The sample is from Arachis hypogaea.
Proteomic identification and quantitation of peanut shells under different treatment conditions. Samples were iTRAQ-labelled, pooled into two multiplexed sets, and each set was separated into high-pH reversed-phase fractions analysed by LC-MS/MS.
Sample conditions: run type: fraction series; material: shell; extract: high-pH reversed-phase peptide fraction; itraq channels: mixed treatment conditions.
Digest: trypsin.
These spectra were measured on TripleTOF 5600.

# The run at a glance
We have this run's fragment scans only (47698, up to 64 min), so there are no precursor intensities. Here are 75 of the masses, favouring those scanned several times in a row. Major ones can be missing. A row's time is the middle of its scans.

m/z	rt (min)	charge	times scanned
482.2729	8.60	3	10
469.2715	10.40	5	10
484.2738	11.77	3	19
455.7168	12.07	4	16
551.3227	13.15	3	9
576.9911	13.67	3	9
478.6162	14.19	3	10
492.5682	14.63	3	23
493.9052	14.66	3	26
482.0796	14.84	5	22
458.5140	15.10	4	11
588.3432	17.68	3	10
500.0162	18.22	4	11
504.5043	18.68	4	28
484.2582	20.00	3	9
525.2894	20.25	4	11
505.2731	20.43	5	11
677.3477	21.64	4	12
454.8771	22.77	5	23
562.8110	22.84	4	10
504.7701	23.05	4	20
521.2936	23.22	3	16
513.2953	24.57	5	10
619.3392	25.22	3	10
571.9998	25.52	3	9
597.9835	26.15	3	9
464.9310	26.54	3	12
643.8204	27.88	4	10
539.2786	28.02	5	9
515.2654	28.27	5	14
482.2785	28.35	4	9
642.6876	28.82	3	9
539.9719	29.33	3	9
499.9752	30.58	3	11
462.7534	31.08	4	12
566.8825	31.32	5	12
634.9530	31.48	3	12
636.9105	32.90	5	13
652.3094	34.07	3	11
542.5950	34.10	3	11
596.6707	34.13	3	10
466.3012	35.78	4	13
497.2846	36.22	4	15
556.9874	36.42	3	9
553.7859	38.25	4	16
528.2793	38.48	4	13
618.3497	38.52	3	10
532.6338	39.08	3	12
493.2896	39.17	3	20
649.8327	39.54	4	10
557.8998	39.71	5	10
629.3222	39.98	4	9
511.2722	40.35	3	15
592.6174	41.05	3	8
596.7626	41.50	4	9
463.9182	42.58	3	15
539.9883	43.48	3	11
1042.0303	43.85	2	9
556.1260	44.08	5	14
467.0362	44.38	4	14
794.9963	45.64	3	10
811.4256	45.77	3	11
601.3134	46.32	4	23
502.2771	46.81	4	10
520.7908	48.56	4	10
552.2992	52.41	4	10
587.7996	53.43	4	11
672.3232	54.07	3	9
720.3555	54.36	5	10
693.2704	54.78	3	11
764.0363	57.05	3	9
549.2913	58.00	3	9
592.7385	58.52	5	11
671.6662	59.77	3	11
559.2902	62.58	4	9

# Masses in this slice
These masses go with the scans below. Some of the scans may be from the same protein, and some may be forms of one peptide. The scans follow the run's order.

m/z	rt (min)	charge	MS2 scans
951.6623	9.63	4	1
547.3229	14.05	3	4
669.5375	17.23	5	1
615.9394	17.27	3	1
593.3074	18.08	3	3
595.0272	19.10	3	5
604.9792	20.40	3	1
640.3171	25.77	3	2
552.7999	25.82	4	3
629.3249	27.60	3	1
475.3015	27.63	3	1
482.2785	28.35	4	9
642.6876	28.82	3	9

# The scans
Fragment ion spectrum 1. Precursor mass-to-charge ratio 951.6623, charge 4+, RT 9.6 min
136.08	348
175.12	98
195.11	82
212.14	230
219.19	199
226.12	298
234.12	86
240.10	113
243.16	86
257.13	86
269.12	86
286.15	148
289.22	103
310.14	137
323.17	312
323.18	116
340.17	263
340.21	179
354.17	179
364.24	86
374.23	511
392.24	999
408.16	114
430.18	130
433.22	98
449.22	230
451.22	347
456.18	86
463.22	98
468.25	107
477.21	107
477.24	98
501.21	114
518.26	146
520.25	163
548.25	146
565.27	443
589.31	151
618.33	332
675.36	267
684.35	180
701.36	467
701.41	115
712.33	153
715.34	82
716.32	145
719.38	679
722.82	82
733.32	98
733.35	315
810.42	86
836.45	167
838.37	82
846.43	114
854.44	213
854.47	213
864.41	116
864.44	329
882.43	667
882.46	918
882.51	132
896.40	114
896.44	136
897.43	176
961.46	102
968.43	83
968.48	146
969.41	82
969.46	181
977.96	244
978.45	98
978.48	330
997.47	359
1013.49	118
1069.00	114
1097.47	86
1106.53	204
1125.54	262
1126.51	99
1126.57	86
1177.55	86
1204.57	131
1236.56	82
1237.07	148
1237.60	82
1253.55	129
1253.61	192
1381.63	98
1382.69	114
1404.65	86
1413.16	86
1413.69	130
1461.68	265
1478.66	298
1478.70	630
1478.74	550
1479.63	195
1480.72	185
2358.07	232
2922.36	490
Best match: no reliable match

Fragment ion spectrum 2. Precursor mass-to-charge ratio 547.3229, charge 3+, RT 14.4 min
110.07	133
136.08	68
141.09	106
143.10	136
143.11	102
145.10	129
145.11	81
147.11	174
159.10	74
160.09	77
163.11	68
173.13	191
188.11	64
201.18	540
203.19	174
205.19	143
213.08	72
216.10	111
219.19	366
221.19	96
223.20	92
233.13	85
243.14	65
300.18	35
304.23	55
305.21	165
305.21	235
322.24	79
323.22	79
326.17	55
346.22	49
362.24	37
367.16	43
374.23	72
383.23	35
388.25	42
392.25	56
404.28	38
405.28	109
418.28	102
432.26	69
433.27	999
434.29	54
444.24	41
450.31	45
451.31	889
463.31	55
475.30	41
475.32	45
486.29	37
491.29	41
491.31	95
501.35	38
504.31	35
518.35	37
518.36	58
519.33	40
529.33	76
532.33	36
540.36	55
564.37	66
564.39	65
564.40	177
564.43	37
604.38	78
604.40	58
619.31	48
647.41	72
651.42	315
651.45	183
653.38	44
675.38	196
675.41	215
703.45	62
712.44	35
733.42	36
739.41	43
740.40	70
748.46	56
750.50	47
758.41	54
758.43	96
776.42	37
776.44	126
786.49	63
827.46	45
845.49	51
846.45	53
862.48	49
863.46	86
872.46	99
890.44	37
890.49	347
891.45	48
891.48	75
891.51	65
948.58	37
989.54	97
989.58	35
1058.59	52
Best match: (itraq8)-QLETNVSLK(itraq8) (0.99)
Protein: NAD-dependent epimerase/dehydratase domain-containing protein (Ahy_A06g027525, A0A445CNY6)
Ions assigned: 451.31 [y1], 564.40 [y2], 651.45 [y3], 750.50 [y4], 604.38 [y8^2], 433.27 [b1], 675.41 [b3], 776.44 [b4], 890.49 [b5], 989.54 [b6], 434.29 [y1-NH3], 948.58 [y6-NH3], 529.33 [b2-NH3], 758.43 [b4-H2O], 872.46 [b5-H2O], 1058.59 [b7-H2O], 405.28 [a1], 518.36 [a2], 647.41 [a3], 862.48 [a5], 305.21 [cleaved tag], 891.48 [b5 13C]

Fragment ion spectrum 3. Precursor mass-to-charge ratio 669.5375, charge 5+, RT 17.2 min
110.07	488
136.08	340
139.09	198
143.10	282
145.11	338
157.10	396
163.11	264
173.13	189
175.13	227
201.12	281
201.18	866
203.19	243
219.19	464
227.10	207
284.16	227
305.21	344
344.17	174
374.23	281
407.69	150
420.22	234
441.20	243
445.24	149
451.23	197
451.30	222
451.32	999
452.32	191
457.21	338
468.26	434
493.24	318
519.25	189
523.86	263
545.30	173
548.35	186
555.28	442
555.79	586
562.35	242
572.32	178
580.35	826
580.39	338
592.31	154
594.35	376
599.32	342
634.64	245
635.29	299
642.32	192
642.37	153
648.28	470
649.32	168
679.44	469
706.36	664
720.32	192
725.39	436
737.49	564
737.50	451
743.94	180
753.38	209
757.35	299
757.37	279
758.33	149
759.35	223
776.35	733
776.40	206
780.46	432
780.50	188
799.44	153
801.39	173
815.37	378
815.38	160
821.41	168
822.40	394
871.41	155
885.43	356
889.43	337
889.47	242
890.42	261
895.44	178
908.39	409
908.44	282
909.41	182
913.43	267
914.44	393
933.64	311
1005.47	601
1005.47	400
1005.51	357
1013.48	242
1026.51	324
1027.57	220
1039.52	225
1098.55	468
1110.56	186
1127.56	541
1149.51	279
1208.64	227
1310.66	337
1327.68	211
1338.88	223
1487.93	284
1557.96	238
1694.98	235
Best match: (itraq8)-K(itraq8)PVLPEVDAHAASGGATEPSDGGFQAAR (0.99)
Protein: GYF domain-containing protein (Ahy_B06g084684, A0A444YSH4)
Ions assigned: 175.13 [y1], 445.24 [y4], 592.31 [y5], 649.32 [y6], 706.36 [y7], 821.41 [y8], 908.44 [y9], 1005.47 [y10], 1149.51 [y24^2], 737.50 [b1], 933.64 [b3], 523.86 [b4^2], 743.94 [b8^2], 1557.96 [b9], 1694.98 [b10], 780.46 [b18^3], 890.42 [y9-H2O], 1310.66 [b21-H2O^2], 110.07 [imm. H], 305.21 [cleaved tag]

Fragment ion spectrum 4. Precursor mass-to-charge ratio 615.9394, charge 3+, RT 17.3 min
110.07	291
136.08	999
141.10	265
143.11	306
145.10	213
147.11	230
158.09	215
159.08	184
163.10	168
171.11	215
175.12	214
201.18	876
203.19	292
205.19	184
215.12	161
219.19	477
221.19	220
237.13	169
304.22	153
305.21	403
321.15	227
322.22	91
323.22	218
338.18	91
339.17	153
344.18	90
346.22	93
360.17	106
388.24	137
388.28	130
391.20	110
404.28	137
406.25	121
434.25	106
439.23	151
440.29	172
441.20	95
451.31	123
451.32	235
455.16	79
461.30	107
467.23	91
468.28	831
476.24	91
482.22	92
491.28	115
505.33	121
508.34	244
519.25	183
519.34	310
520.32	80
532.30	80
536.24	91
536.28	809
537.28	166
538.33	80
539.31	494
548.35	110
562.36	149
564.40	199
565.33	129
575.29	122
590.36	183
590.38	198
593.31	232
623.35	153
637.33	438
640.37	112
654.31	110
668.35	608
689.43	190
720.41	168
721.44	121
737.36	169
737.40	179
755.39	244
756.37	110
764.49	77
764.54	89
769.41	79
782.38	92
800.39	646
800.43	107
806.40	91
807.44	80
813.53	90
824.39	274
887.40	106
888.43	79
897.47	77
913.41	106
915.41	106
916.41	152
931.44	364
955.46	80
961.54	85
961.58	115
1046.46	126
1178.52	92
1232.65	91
Best match: (itraq8)-YAESC(cam)MYTPTYR (0.99)
Protein: Malic enzyme (Ahy_A05g023259, A0A445D2W2)
Ions assigned: 175.12 [y1], 338.18 [y2], 439.23 [y3], 536.28 [y4], 637.33 [y5], 800.39 [y6], 931.44 [y7], 1178.52 [y9], 468.28 [b1], 539.31 [b2], 668.35 [b3], 755.39 [b4], 915.41 [b5], 1046.46 [b6], 158.09 [y1-NH3], 321.15 [y2-NH3], 519.25 [y4-NH3], 782.38 [y6-H2O], 913.41 [y7-H2O], 737.36 [b4-H2O], 440.29 [a1], 640.37 [a3], 136.08 [imm. Y], 305.21 [cleaved tag], 537.28 [y4 13C]

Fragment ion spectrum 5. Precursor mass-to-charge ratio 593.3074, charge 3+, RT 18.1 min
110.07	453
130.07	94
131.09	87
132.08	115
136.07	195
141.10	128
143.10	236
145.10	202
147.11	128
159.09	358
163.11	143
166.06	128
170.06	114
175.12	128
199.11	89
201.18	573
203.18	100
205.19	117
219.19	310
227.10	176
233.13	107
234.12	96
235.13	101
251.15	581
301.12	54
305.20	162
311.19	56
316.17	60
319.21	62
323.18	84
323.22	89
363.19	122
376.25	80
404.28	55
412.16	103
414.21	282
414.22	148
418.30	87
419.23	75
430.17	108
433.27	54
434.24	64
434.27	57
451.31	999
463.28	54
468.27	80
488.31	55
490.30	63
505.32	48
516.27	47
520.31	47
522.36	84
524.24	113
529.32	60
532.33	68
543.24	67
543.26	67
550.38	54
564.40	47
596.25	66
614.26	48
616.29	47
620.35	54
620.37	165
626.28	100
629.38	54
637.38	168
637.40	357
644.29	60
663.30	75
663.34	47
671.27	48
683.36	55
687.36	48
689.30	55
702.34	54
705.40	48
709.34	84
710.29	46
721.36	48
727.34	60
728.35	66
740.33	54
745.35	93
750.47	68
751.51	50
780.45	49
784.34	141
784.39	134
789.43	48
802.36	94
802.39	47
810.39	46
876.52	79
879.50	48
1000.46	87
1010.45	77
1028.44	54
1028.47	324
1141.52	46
Best match: IHYETTGPEIWK(itraq8) (0.99)
Protein: Cysteine synthase (Ahy_A09g044323, A0A445BK32)
Ions assigned: 451.31 [y1], 637.40 [y2], 319.21 [y2^2], 750.47 [y3], 879.50 [y4], 251.15 [b2], 414.21 [b3], 543.26 [b4], 644.29 [b5], 745.35 [b6], 802.36 [b7], 1028.47 [b9], 1141.52 [b10], 434.27 [y1-NH3], 620.37 [y2-NH3], 233.13 [b2-H2O], 626.28 [b5-H2O], 727.34 [b6-H2O], 784.34 [b7-H2O], 1010.45 [b9-H2O], 616.29 [a5], 1000.46 [a9], 110.07 [imm. H], 136.07 [imm. Y], 159.09 [imm. W], 305.20 [cleaved tag]

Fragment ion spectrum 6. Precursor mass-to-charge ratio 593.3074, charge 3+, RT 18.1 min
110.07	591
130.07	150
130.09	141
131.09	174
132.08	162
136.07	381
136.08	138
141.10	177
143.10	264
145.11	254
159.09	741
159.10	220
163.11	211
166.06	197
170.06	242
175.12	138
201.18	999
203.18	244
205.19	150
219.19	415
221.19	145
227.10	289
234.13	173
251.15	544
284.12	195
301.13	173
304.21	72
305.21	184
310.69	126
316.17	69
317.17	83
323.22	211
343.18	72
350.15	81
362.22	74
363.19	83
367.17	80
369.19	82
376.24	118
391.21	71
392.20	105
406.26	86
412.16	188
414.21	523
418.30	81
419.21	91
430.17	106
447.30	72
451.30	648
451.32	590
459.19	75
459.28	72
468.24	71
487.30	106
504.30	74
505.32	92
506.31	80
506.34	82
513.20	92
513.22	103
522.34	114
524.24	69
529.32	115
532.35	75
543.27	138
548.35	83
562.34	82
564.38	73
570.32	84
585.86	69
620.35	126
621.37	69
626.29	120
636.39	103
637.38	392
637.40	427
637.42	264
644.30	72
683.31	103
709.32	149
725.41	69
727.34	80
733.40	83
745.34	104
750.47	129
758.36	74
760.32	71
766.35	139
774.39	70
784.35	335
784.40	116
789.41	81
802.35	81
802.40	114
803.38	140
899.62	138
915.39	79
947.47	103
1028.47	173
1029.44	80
The same precursor as scan 5 and at about the same time. The peaks in common include scan 5's b3, b4, b5, b6, b7, b9, y2 and y3.
Best match: IHYETTGPEIWK(itraq8) (0.99)
Protein: Cysteine synthase (Ahy_A09g044323, A0A445BK32)
Ions assigned: 451.32 [y1], 637.40 [y2], 750.47 [y3], 251.15 [b2], 414.21 [b3], 543.27 [b4], 644.30 [b5], 745.34 [b6], 802.35 [b7], 1028.47 [b9], 620.35 [y2-NH3], 310.69 [y2-NH3^2], 626.29 [b5-H2O], 727.34 [b6-H2O], 784.35 [b7-H2O], 774.39 [a7], 412.16 [internal HYE-H2O], 430.17 [internal HYE], 110.07 [imm. H], 136.07 [imm. Y], 159.09 [imm. W], 305.21 [cleaved tag]

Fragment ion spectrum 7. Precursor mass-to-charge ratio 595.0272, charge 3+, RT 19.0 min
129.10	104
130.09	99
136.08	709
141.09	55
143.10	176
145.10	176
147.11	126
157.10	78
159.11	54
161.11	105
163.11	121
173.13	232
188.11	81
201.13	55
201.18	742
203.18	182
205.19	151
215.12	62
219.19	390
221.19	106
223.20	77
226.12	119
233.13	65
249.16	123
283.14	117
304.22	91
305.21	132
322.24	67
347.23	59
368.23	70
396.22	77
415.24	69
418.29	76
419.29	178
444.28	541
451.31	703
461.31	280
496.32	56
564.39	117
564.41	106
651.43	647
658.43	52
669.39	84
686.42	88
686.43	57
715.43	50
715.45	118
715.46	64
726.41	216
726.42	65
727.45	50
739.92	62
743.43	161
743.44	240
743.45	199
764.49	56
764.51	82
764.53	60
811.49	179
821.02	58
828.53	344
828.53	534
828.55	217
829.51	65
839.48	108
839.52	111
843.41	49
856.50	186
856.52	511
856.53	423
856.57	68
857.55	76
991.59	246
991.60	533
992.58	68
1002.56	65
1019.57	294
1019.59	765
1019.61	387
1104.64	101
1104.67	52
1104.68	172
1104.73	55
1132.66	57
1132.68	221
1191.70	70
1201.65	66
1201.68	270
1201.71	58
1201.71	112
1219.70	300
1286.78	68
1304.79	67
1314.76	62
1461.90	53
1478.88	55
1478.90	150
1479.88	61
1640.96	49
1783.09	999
Best match: (itraq8)-RPQGLYISLK(itraq8) (0.99)
Protein: Malic enzyme (Ahy_A05g023259, A0A445D2W2)
Ions assigned: 451.31 [y1], 651.43 [y3], 764.51 [y4], 461.31 [b1], 686.42 [b3], 743.44 [b4], 856.53 [b5], 1019.59 [b6], 1132.68 [b7], 1219.70 [b8], 1304.79 [y9-H2O], 669.39 [b3-NH3], 726.42 [b4-NH3], 1002.56 [b6-NH3], 1201.71 [b8-H2O], 1314.76 [b9-H2O], 658.43 [a3], 715.45 [a4], 828.53 [a5], 991.60 [a6], 1104.68 [a7], 1191.70 [a8], 1783.09 [parent], 283.14 [internal PQG], 396.22 [internal PQGL], 136.08 [imm. Y], 305.21 [cleaved tag]

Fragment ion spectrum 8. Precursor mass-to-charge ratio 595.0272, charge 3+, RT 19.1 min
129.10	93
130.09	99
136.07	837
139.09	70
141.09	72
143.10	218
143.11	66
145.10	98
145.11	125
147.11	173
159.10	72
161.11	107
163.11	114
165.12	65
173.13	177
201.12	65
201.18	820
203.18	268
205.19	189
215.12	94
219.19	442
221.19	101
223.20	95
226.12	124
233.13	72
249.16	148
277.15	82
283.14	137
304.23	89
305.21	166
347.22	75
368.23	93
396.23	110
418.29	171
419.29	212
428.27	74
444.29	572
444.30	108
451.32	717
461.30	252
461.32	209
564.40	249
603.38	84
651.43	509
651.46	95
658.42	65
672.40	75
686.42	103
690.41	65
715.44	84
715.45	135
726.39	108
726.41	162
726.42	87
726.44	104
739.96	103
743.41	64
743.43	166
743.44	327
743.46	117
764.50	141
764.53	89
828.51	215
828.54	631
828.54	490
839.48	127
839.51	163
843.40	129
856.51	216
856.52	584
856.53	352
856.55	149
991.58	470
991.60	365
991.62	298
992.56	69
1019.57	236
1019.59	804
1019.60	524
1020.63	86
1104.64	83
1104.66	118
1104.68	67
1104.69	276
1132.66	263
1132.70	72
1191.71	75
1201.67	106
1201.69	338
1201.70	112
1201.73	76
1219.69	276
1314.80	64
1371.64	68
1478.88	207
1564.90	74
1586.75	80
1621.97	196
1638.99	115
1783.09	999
The same precursor as scan 7 and at about the same time. Recurring here: that scan's b4, b5, b6, b7, b8, y1, y3 and y4.
Best match: (itraq8)-RPQGLYISLK(itraq8) (0.99)
Protein: Malic enzyme (Ahy_A05g023259, A0A445D2W2)
Ions assigned: 451.32 [y1], 564.40 [y2], 651.43 [y3], 764.53 [y4], 461.32 [b1], 686.42 [b3], 743.44 [b4], 856.53 [b5], 1019.59 [b6], 1132.66 [b7], 1219.69 [b8], 726.42 [b4-NH3], 839.51 [b5-NH3], 1201.70 [b8-H2O], 1314.80 [b9-H2O], 658.42 [a3], 715.45 [a4], 828.54 [a5], 991.60 [a6], 1104.68 [a7], 1191.71 [a8], 1783.09 [parent], 283.14 [internal PQG], 396.23 [internal PQGL], 136.07 [imm. Y], 305.21 [cleaved tag]

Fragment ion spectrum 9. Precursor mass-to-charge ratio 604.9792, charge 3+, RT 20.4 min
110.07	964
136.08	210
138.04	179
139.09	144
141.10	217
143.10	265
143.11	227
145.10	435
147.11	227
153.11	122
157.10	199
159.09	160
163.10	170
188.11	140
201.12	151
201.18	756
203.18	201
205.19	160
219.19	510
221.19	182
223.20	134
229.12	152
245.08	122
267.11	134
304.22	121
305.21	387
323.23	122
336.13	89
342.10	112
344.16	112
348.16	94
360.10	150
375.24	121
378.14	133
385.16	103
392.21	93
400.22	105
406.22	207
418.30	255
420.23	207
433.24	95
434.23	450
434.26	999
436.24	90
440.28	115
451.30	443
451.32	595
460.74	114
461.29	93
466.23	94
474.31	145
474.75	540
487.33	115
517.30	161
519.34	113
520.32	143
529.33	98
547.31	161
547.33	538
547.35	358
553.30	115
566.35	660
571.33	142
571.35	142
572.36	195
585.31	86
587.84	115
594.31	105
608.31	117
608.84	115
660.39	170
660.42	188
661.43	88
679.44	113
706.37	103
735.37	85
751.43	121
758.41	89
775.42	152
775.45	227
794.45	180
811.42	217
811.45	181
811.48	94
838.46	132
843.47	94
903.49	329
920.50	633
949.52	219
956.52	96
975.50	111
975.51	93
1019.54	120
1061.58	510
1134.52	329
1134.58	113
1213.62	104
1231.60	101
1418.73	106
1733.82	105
Best match: (itraq8)-EILDEDDLDK(itraq8) (0.99)
Protein: Translation initiation factor IF-2, chloroplastic (Ahy_A07g036905, A0A445CHB0)
Ions assigned: 451.32 [y1], 566.35 [y2], 679.44 [y3], 794.45 [y4], 434.26 [b1], 547.35 [b2], 660.42 [b3], 775.45 [b4], 1019.54 [b6], 1134.52 [b7], 661.43 [y3-H2O], 529.33 [b2-H2O], 519.34 [a2], 305.21 [cleaved tag]

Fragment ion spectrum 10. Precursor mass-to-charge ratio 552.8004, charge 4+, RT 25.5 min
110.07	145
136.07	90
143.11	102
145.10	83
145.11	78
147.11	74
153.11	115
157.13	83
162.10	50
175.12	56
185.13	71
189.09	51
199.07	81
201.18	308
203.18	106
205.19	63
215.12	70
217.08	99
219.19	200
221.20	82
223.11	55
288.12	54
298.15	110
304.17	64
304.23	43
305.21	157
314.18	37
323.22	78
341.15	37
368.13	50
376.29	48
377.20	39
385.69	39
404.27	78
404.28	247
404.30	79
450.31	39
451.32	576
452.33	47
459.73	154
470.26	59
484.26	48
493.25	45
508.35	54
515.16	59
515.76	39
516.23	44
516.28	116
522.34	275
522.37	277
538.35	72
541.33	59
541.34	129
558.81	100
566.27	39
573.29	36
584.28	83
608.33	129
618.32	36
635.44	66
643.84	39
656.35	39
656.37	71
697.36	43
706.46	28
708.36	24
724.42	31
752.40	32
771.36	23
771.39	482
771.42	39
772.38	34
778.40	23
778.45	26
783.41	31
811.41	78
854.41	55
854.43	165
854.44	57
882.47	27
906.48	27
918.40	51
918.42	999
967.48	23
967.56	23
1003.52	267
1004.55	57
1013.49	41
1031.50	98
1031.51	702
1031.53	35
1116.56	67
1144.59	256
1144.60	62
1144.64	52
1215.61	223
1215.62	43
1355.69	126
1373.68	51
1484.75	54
Best match: (itraq8)-VHDDM(ox)LLAASEALAK(itraq8) (0.99)
Protein: Malic enzyme (Ahy_A05g023259, A0A445D2W2)
Ions assigned: 451.32 [y1], 522.37 [y2], 635.44 [y3], 706.46 [y4], 404.28 [b1], 541.34 [b2], 656.37 [b3], 771.39 [b4], 918.42 [b5], 459.73 [b5^2], 1031.51 [b6], 516.28 [b6^2], 1144.60 [b7], 1215.62 [b8], 608.33 [b8^2], 643.84 [b9^2], 1373.68 [b10], 377.20 [b4-H2O^2], 854.43 [b5-CH4SO], 1013.49 [b6-H2O], 1355.69 [b10-H2O], 1484.75 [b11-H2O], 778.40 [b12-H2O^2], 376.29 [a1], 1003.52 [a6], 199.07 [internal SE-H2O], 217.08 [internal SE], 288.12 [internal ASE], 314.18 [internal EAL], 515.16 [internal HDDM(ox)], 110.07 [imm. H], 305.21 [cleaved tag]

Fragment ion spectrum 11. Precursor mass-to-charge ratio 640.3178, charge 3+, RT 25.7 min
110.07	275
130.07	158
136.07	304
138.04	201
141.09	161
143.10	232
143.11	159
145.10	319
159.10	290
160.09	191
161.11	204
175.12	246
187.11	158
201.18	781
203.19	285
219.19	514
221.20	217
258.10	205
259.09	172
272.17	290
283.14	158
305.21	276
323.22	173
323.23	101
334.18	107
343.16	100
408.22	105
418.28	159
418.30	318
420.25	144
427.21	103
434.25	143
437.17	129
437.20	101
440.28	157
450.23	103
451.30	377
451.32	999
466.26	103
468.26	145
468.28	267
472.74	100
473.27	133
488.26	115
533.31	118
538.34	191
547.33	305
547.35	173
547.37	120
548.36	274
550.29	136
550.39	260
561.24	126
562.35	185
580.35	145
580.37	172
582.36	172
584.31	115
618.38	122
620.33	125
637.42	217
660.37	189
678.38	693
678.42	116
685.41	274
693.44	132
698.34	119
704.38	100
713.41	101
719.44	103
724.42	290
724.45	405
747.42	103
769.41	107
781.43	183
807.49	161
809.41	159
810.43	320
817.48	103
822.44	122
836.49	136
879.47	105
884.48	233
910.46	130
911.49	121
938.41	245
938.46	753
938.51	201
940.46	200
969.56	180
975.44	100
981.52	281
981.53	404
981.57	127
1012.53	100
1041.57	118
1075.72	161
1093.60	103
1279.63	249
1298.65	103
Best match: (itraq8)-LEMMEPC(cam)SSVK(itraq8) (0.99)
Protein: Cysteine synthase (Ahy_A09g044323, A0A445BK32)
Ions assigned: 451.32 [y1], 550.39 [y2], 637.42 [y3], 724.45 [y4], 884.48 [y5], 981.53 [y6], 418.30 [b1], 547.35 [b2], 678.38 [b3], 809.41 [b4], 938.46 [b5], 660.37 [b3-H2O], 781.43 [a4], 910.46 [a5], 305.21 [cleaved tag]

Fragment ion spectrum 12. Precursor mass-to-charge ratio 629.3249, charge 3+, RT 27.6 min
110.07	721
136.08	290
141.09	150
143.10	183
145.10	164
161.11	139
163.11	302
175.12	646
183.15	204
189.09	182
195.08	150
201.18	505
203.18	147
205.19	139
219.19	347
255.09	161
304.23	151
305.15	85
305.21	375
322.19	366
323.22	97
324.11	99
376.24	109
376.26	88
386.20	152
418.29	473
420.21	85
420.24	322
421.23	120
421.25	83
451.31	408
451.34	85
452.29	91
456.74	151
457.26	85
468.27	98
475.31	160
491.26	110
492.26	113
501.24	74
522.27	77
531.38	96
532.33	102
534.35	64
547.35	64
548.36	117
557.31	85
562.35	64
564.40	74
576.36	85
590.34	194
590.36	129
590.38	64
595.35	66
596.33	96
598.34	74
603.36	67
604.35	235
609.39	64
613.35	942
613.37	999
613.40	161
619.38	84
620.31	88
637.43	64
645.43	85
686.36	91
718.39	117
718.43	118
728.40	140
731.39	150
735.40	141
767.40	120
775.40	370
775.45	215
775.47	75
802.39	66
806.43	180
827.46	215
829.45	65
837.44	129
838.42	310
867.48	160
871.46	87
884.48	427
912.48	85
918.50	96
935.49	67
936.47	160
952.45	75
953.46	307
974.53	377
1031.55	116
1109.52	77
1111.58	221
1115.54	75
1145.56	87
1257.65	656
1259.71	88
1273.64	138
Best match: (itraq8)-LGDQGHFVDPLIDR (0.99)
Protein: GYF domain-containing protein (Ahy_B06g084684, A0A444YSH4)
Ions assigned: 175.12 [y1], 613.37 [y5], 728.40 [y6], 827.46 [y7], 974.53 [y8], 1111.58 [y9], 418.29 [b1], 475.31 [b2], 590.34 [b3], 718.39 [b4], 775.40 [b5], 912.48 [b6], 456.74 [b6^2], 1273.64 [b9], 386.20 [y3-NH3], 595.35 [y5-H2O], 596.33 [y5-NH3], 562.35 [a3], 884.48 [a6], 110.07 [imm. H], 305.21 [cleaved tag]
Likely interfering peptide: (itraq8)-DAIMAEFR/2 at m/z 628.82, with 522.27 [y4], 604.35 [b3], 735.40 [b4], 806.43 [b5]

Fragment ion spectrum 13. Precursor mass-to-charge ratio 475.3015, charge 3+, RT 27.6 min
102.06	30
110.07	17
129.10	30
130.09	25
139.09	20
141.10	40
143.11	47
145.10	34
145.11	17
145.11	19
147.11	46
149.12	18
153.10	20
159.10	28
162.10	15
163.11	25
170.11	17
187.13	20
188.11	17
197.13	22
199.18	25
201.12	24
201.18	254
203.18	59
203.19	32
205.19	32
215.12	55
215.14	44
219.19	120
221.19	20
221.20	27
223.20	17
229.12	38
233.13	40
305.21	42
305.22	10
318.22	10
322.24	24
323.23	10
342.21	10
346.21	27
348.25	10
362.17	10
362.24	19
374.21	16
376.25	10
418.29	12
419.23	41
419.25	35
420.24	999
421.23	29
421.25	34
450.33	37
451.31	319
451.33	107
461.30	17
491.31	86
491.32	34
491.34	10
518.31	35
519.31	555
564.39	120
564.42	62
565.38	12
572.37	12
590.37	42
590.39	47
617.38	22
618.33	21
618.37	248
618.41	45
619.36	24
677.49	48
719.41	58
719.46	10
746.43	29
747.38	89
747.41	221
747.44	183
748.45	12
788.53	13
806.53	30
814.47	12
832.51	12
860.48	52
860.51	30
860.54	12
Best match: (itraq8)-DVVELLK(itraq8) (0.99)
Protein: Protein SIEVE ELEMENT OCCLUSION B (Ahy_B09g097957, A0A444XQB3)
Ions assigned: 451.31 [y1], 564.39 [y2], 677.49 [y3], 806.53 [y4], 420.24 [b1], 519.31 [b2], 618.37 [b3], 747.41 [b4], 860.51 [b5], 788.53 [y4-H2O], 491.31 [a2], 590.39 [a3], 719.41 [a4], 832.51 [a5], 201.12 [internal VE-CO], 229.12 [internal VE], 102.06 [imm. E], 305.21 [cleaved tag], 619.36 [b3 13C]

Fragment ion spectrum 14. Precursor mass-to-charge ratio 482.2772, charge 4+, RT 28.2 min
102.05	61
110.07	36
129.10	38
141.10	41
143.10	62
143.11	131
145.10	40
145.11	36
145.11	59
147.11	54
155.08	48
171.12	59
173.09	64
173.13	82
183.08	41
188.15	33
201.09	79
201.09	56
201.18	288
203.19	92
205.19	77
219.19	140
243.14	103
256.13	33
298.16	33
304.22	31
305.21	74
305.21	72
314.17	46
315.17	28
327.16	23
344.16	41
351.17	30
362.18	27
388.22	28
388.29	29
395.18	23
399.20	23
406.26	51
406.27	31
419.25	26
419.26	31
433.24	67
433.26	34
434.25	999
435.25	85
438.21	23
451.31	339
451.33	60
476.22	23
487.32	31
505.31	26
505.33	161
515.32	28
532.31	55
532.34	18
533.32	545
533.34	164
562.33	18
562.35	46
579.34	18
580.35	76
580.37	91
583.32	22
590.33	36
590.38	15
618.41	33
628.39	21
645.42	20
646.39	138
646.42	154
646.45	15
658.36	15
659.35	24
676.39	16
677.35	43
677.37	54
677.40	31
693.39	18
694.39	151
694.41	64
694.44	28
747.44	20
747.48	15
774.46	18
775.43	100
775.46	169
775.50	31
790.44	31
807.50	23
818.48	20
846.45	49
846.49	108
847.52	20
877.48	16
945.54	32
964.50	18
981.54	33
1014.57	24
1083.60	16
Best match: (itraq8)-EVIEAVSSINEK(itraq8) (0.99)
Protein: Malic enzyme (Ahy_A05g023259, A0A445D2W2)
Ions assigned: 451.31 [y1], 580.37 [y2], 694.41 [y3], 807.50 [y4], 981.54 [y6], 434.25 [b1], 533.32 [b2], 646.42 [b3], 775.46 [b4], 846.49 [b5], 945.54 [b6], 562.35 [y2-H2O], 676.39 [y3-H2O], 677.37 [y3-NH3], 790.44 [y4-NH3], 877.48 [y5-NH3], 964.50 [y6-NH3], 532.31 [y7-NH3^2], 515.32 [b2-H2O], 628.39 [b3-H2O], 1014.57 [b7-H2O], 406.26 [a1], 505.33 [a2], 618.41 [a3], 171.12 [internal AV], 173.09 [internal EA-CO], 183.08 [internal EA-H2O], 201.09 [internal EA], 243.14 [internal IE], 314.17 [internal IEA], 315.17 [internal SIN], 102.05 [imm. E], 435.25 [b1 13C]

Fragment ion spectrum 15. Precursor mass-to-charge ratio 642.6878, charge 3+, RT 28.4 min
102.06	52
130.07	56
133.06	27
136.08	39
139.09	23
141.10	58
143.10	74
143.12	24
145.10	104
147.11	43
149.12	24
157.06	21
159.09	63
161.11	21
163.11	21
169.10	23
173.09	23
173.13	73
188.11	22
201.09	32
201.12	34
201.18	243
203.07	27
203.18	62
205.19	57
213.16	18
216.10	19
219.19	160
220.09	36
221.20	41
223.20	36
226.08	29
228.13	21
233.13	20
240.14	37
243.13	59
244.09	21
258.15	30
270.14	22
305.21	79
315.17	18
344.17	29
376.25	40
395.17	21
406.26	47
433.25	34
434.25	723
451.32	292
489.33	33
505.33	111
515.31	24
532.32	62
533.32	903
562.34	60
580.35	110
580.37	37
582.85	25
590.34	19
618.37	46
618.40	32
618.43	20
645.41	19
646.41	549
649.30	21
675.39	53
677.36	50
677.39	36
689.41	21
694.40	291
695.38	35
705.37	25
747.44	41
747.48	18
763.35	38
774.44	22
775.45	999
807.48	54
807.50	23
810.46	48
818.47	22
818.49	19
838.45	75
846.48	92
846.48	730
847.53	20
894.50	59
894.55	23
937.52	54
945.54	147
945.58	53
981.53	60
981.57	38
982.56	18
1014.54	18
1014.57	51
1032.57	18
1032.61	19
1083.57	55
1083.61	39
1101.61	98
Same neutral mass as scan 14, in a different charge state and at about the same time. The peaks in common include that scan's b2, b3, b4, b5, b6, y1, y3 and y6.
Best match: (itraq8)-EVIEAVSSINEK(itraq8) (0.99)
Protein: Malic enzyme (Ahy_A05g023259, A0A445D2W2)
Ions assigned: 451.32 [y1], 580.35 [y2], 694.40 [y3], 807.48 [y4], 894.50 [y5], 981.53 [y6], 434.25 [b1], 533.32 [b2], 646.41 [b3], 775.45 [b4], 846.48 [b5], 945.54 [b6], 1032.57 [b7], 562.34 [y2-H2O], 677.39 [y3-NH3], 515.31 [b2-H2O], 1014.57 [b7-H2O], 1101.61 [b8-H2O], 406.26 [a1], 505.33 [a2], 618.40 [a3], 747.44 [a4], 818.49 [a5], 173.09 [internal EA-CO], 173.13 [internal SI-CO], 201.09 [internal EA], 201.12 [internal SI], 213.16 [internal VI], 216.10 [internal NE-CO], 226.08 [internal NE-H2O], 228.13 [internal IN], 240.14 [internal AVS-H2O], 243.13 [internal IE], 244.09 [internal NE], 258.15 [internal AVS], 315.17 [internal SIN], 102.06 [imm. E], 305.21 [cleaved tag]

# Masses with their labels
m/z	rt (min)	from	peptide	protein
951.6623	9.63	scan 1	unlabelled	-
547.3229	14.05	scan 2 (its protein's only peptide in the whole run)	(itraq8)-QLETNVSLK(itraq8)	NAD-dependent epimerase/dehydratase domain-containing protein (A0A445CNY6) (rests on one peptide)
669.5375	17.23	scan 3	(itraq8)-K(itraq8)PVLPEVDAHAASGGATEPSDGGFQAAR	GYF domain-containing protein (A0A444YSH4)
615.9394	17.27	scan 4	(itraq8)-YAESC(cam)MYTPTYR	Malic enzyme (A0A445D2W2)
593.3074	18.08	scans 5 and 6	IHYETTGPEIWK(itraq8)	Cysteine synthase (A0A445BK32)
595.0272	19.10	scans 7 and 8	(itraq8)-RPQGLYISLK(itraq8)	Malic enzyme (A0A445D2W2)
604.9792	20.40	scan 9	(itraq8)-EILDEDDLDK(itraq8)	Translation initiation factor IF-2, chloroplastic (A0A445CHB0)
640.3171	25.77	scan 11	(itraq8)-LEMMEPC(cam)SSVK(itraq8)	Cysteine synthase (A0A445BK32)
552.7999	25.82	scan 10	(itraq8)-VHDDM(ox)LLAASEALAK(itraq8)	Malic enzyme (A0A445D2W2)
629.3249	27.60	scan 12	(itraq8)-LGDQGHFVDPLIDR	GYF domain-containing protein (A0A444YSH4)
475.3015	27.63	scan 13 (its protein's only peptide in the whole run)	(itraq8)-DVVELLK(itraq8)	Protein SIEVE ELEMENT OCCLUSION B (A0A444XQB3) (rests on one peptide)
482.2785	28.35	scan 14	(itraq8)-EVIEAVSSINEK(itraq8)	Malic enzyme (A0A445D2W2)
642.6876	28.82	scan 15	(itraq8)-EVIEAVSSINEK(itraq8)	Malic enzyme (A0A445D2W2)

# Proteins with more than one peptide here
- Scans 3 and 12: 2 peptides of GYF domain-containing protein (Ahy_B06g084684, A0A444YSH4). These scans cover residues 750-763 and 1537-1564 of its 1600 residues.
- Scans 4, 7, 8, 10, 14 and 15: 4 peptides of Malic enzyme (Ahy_A05g023259, A0A445D2W2). These scans cover residues 171-180, 443-454, 526-540 and 592-603 of its 606 residues.
- Scans 5, 6 and 11: 2 peptides of Cysteine synthase (Ahy_A09g044323, A0A445BK32). These scans cover residues 39-49 and 159-170 of its 325 residues.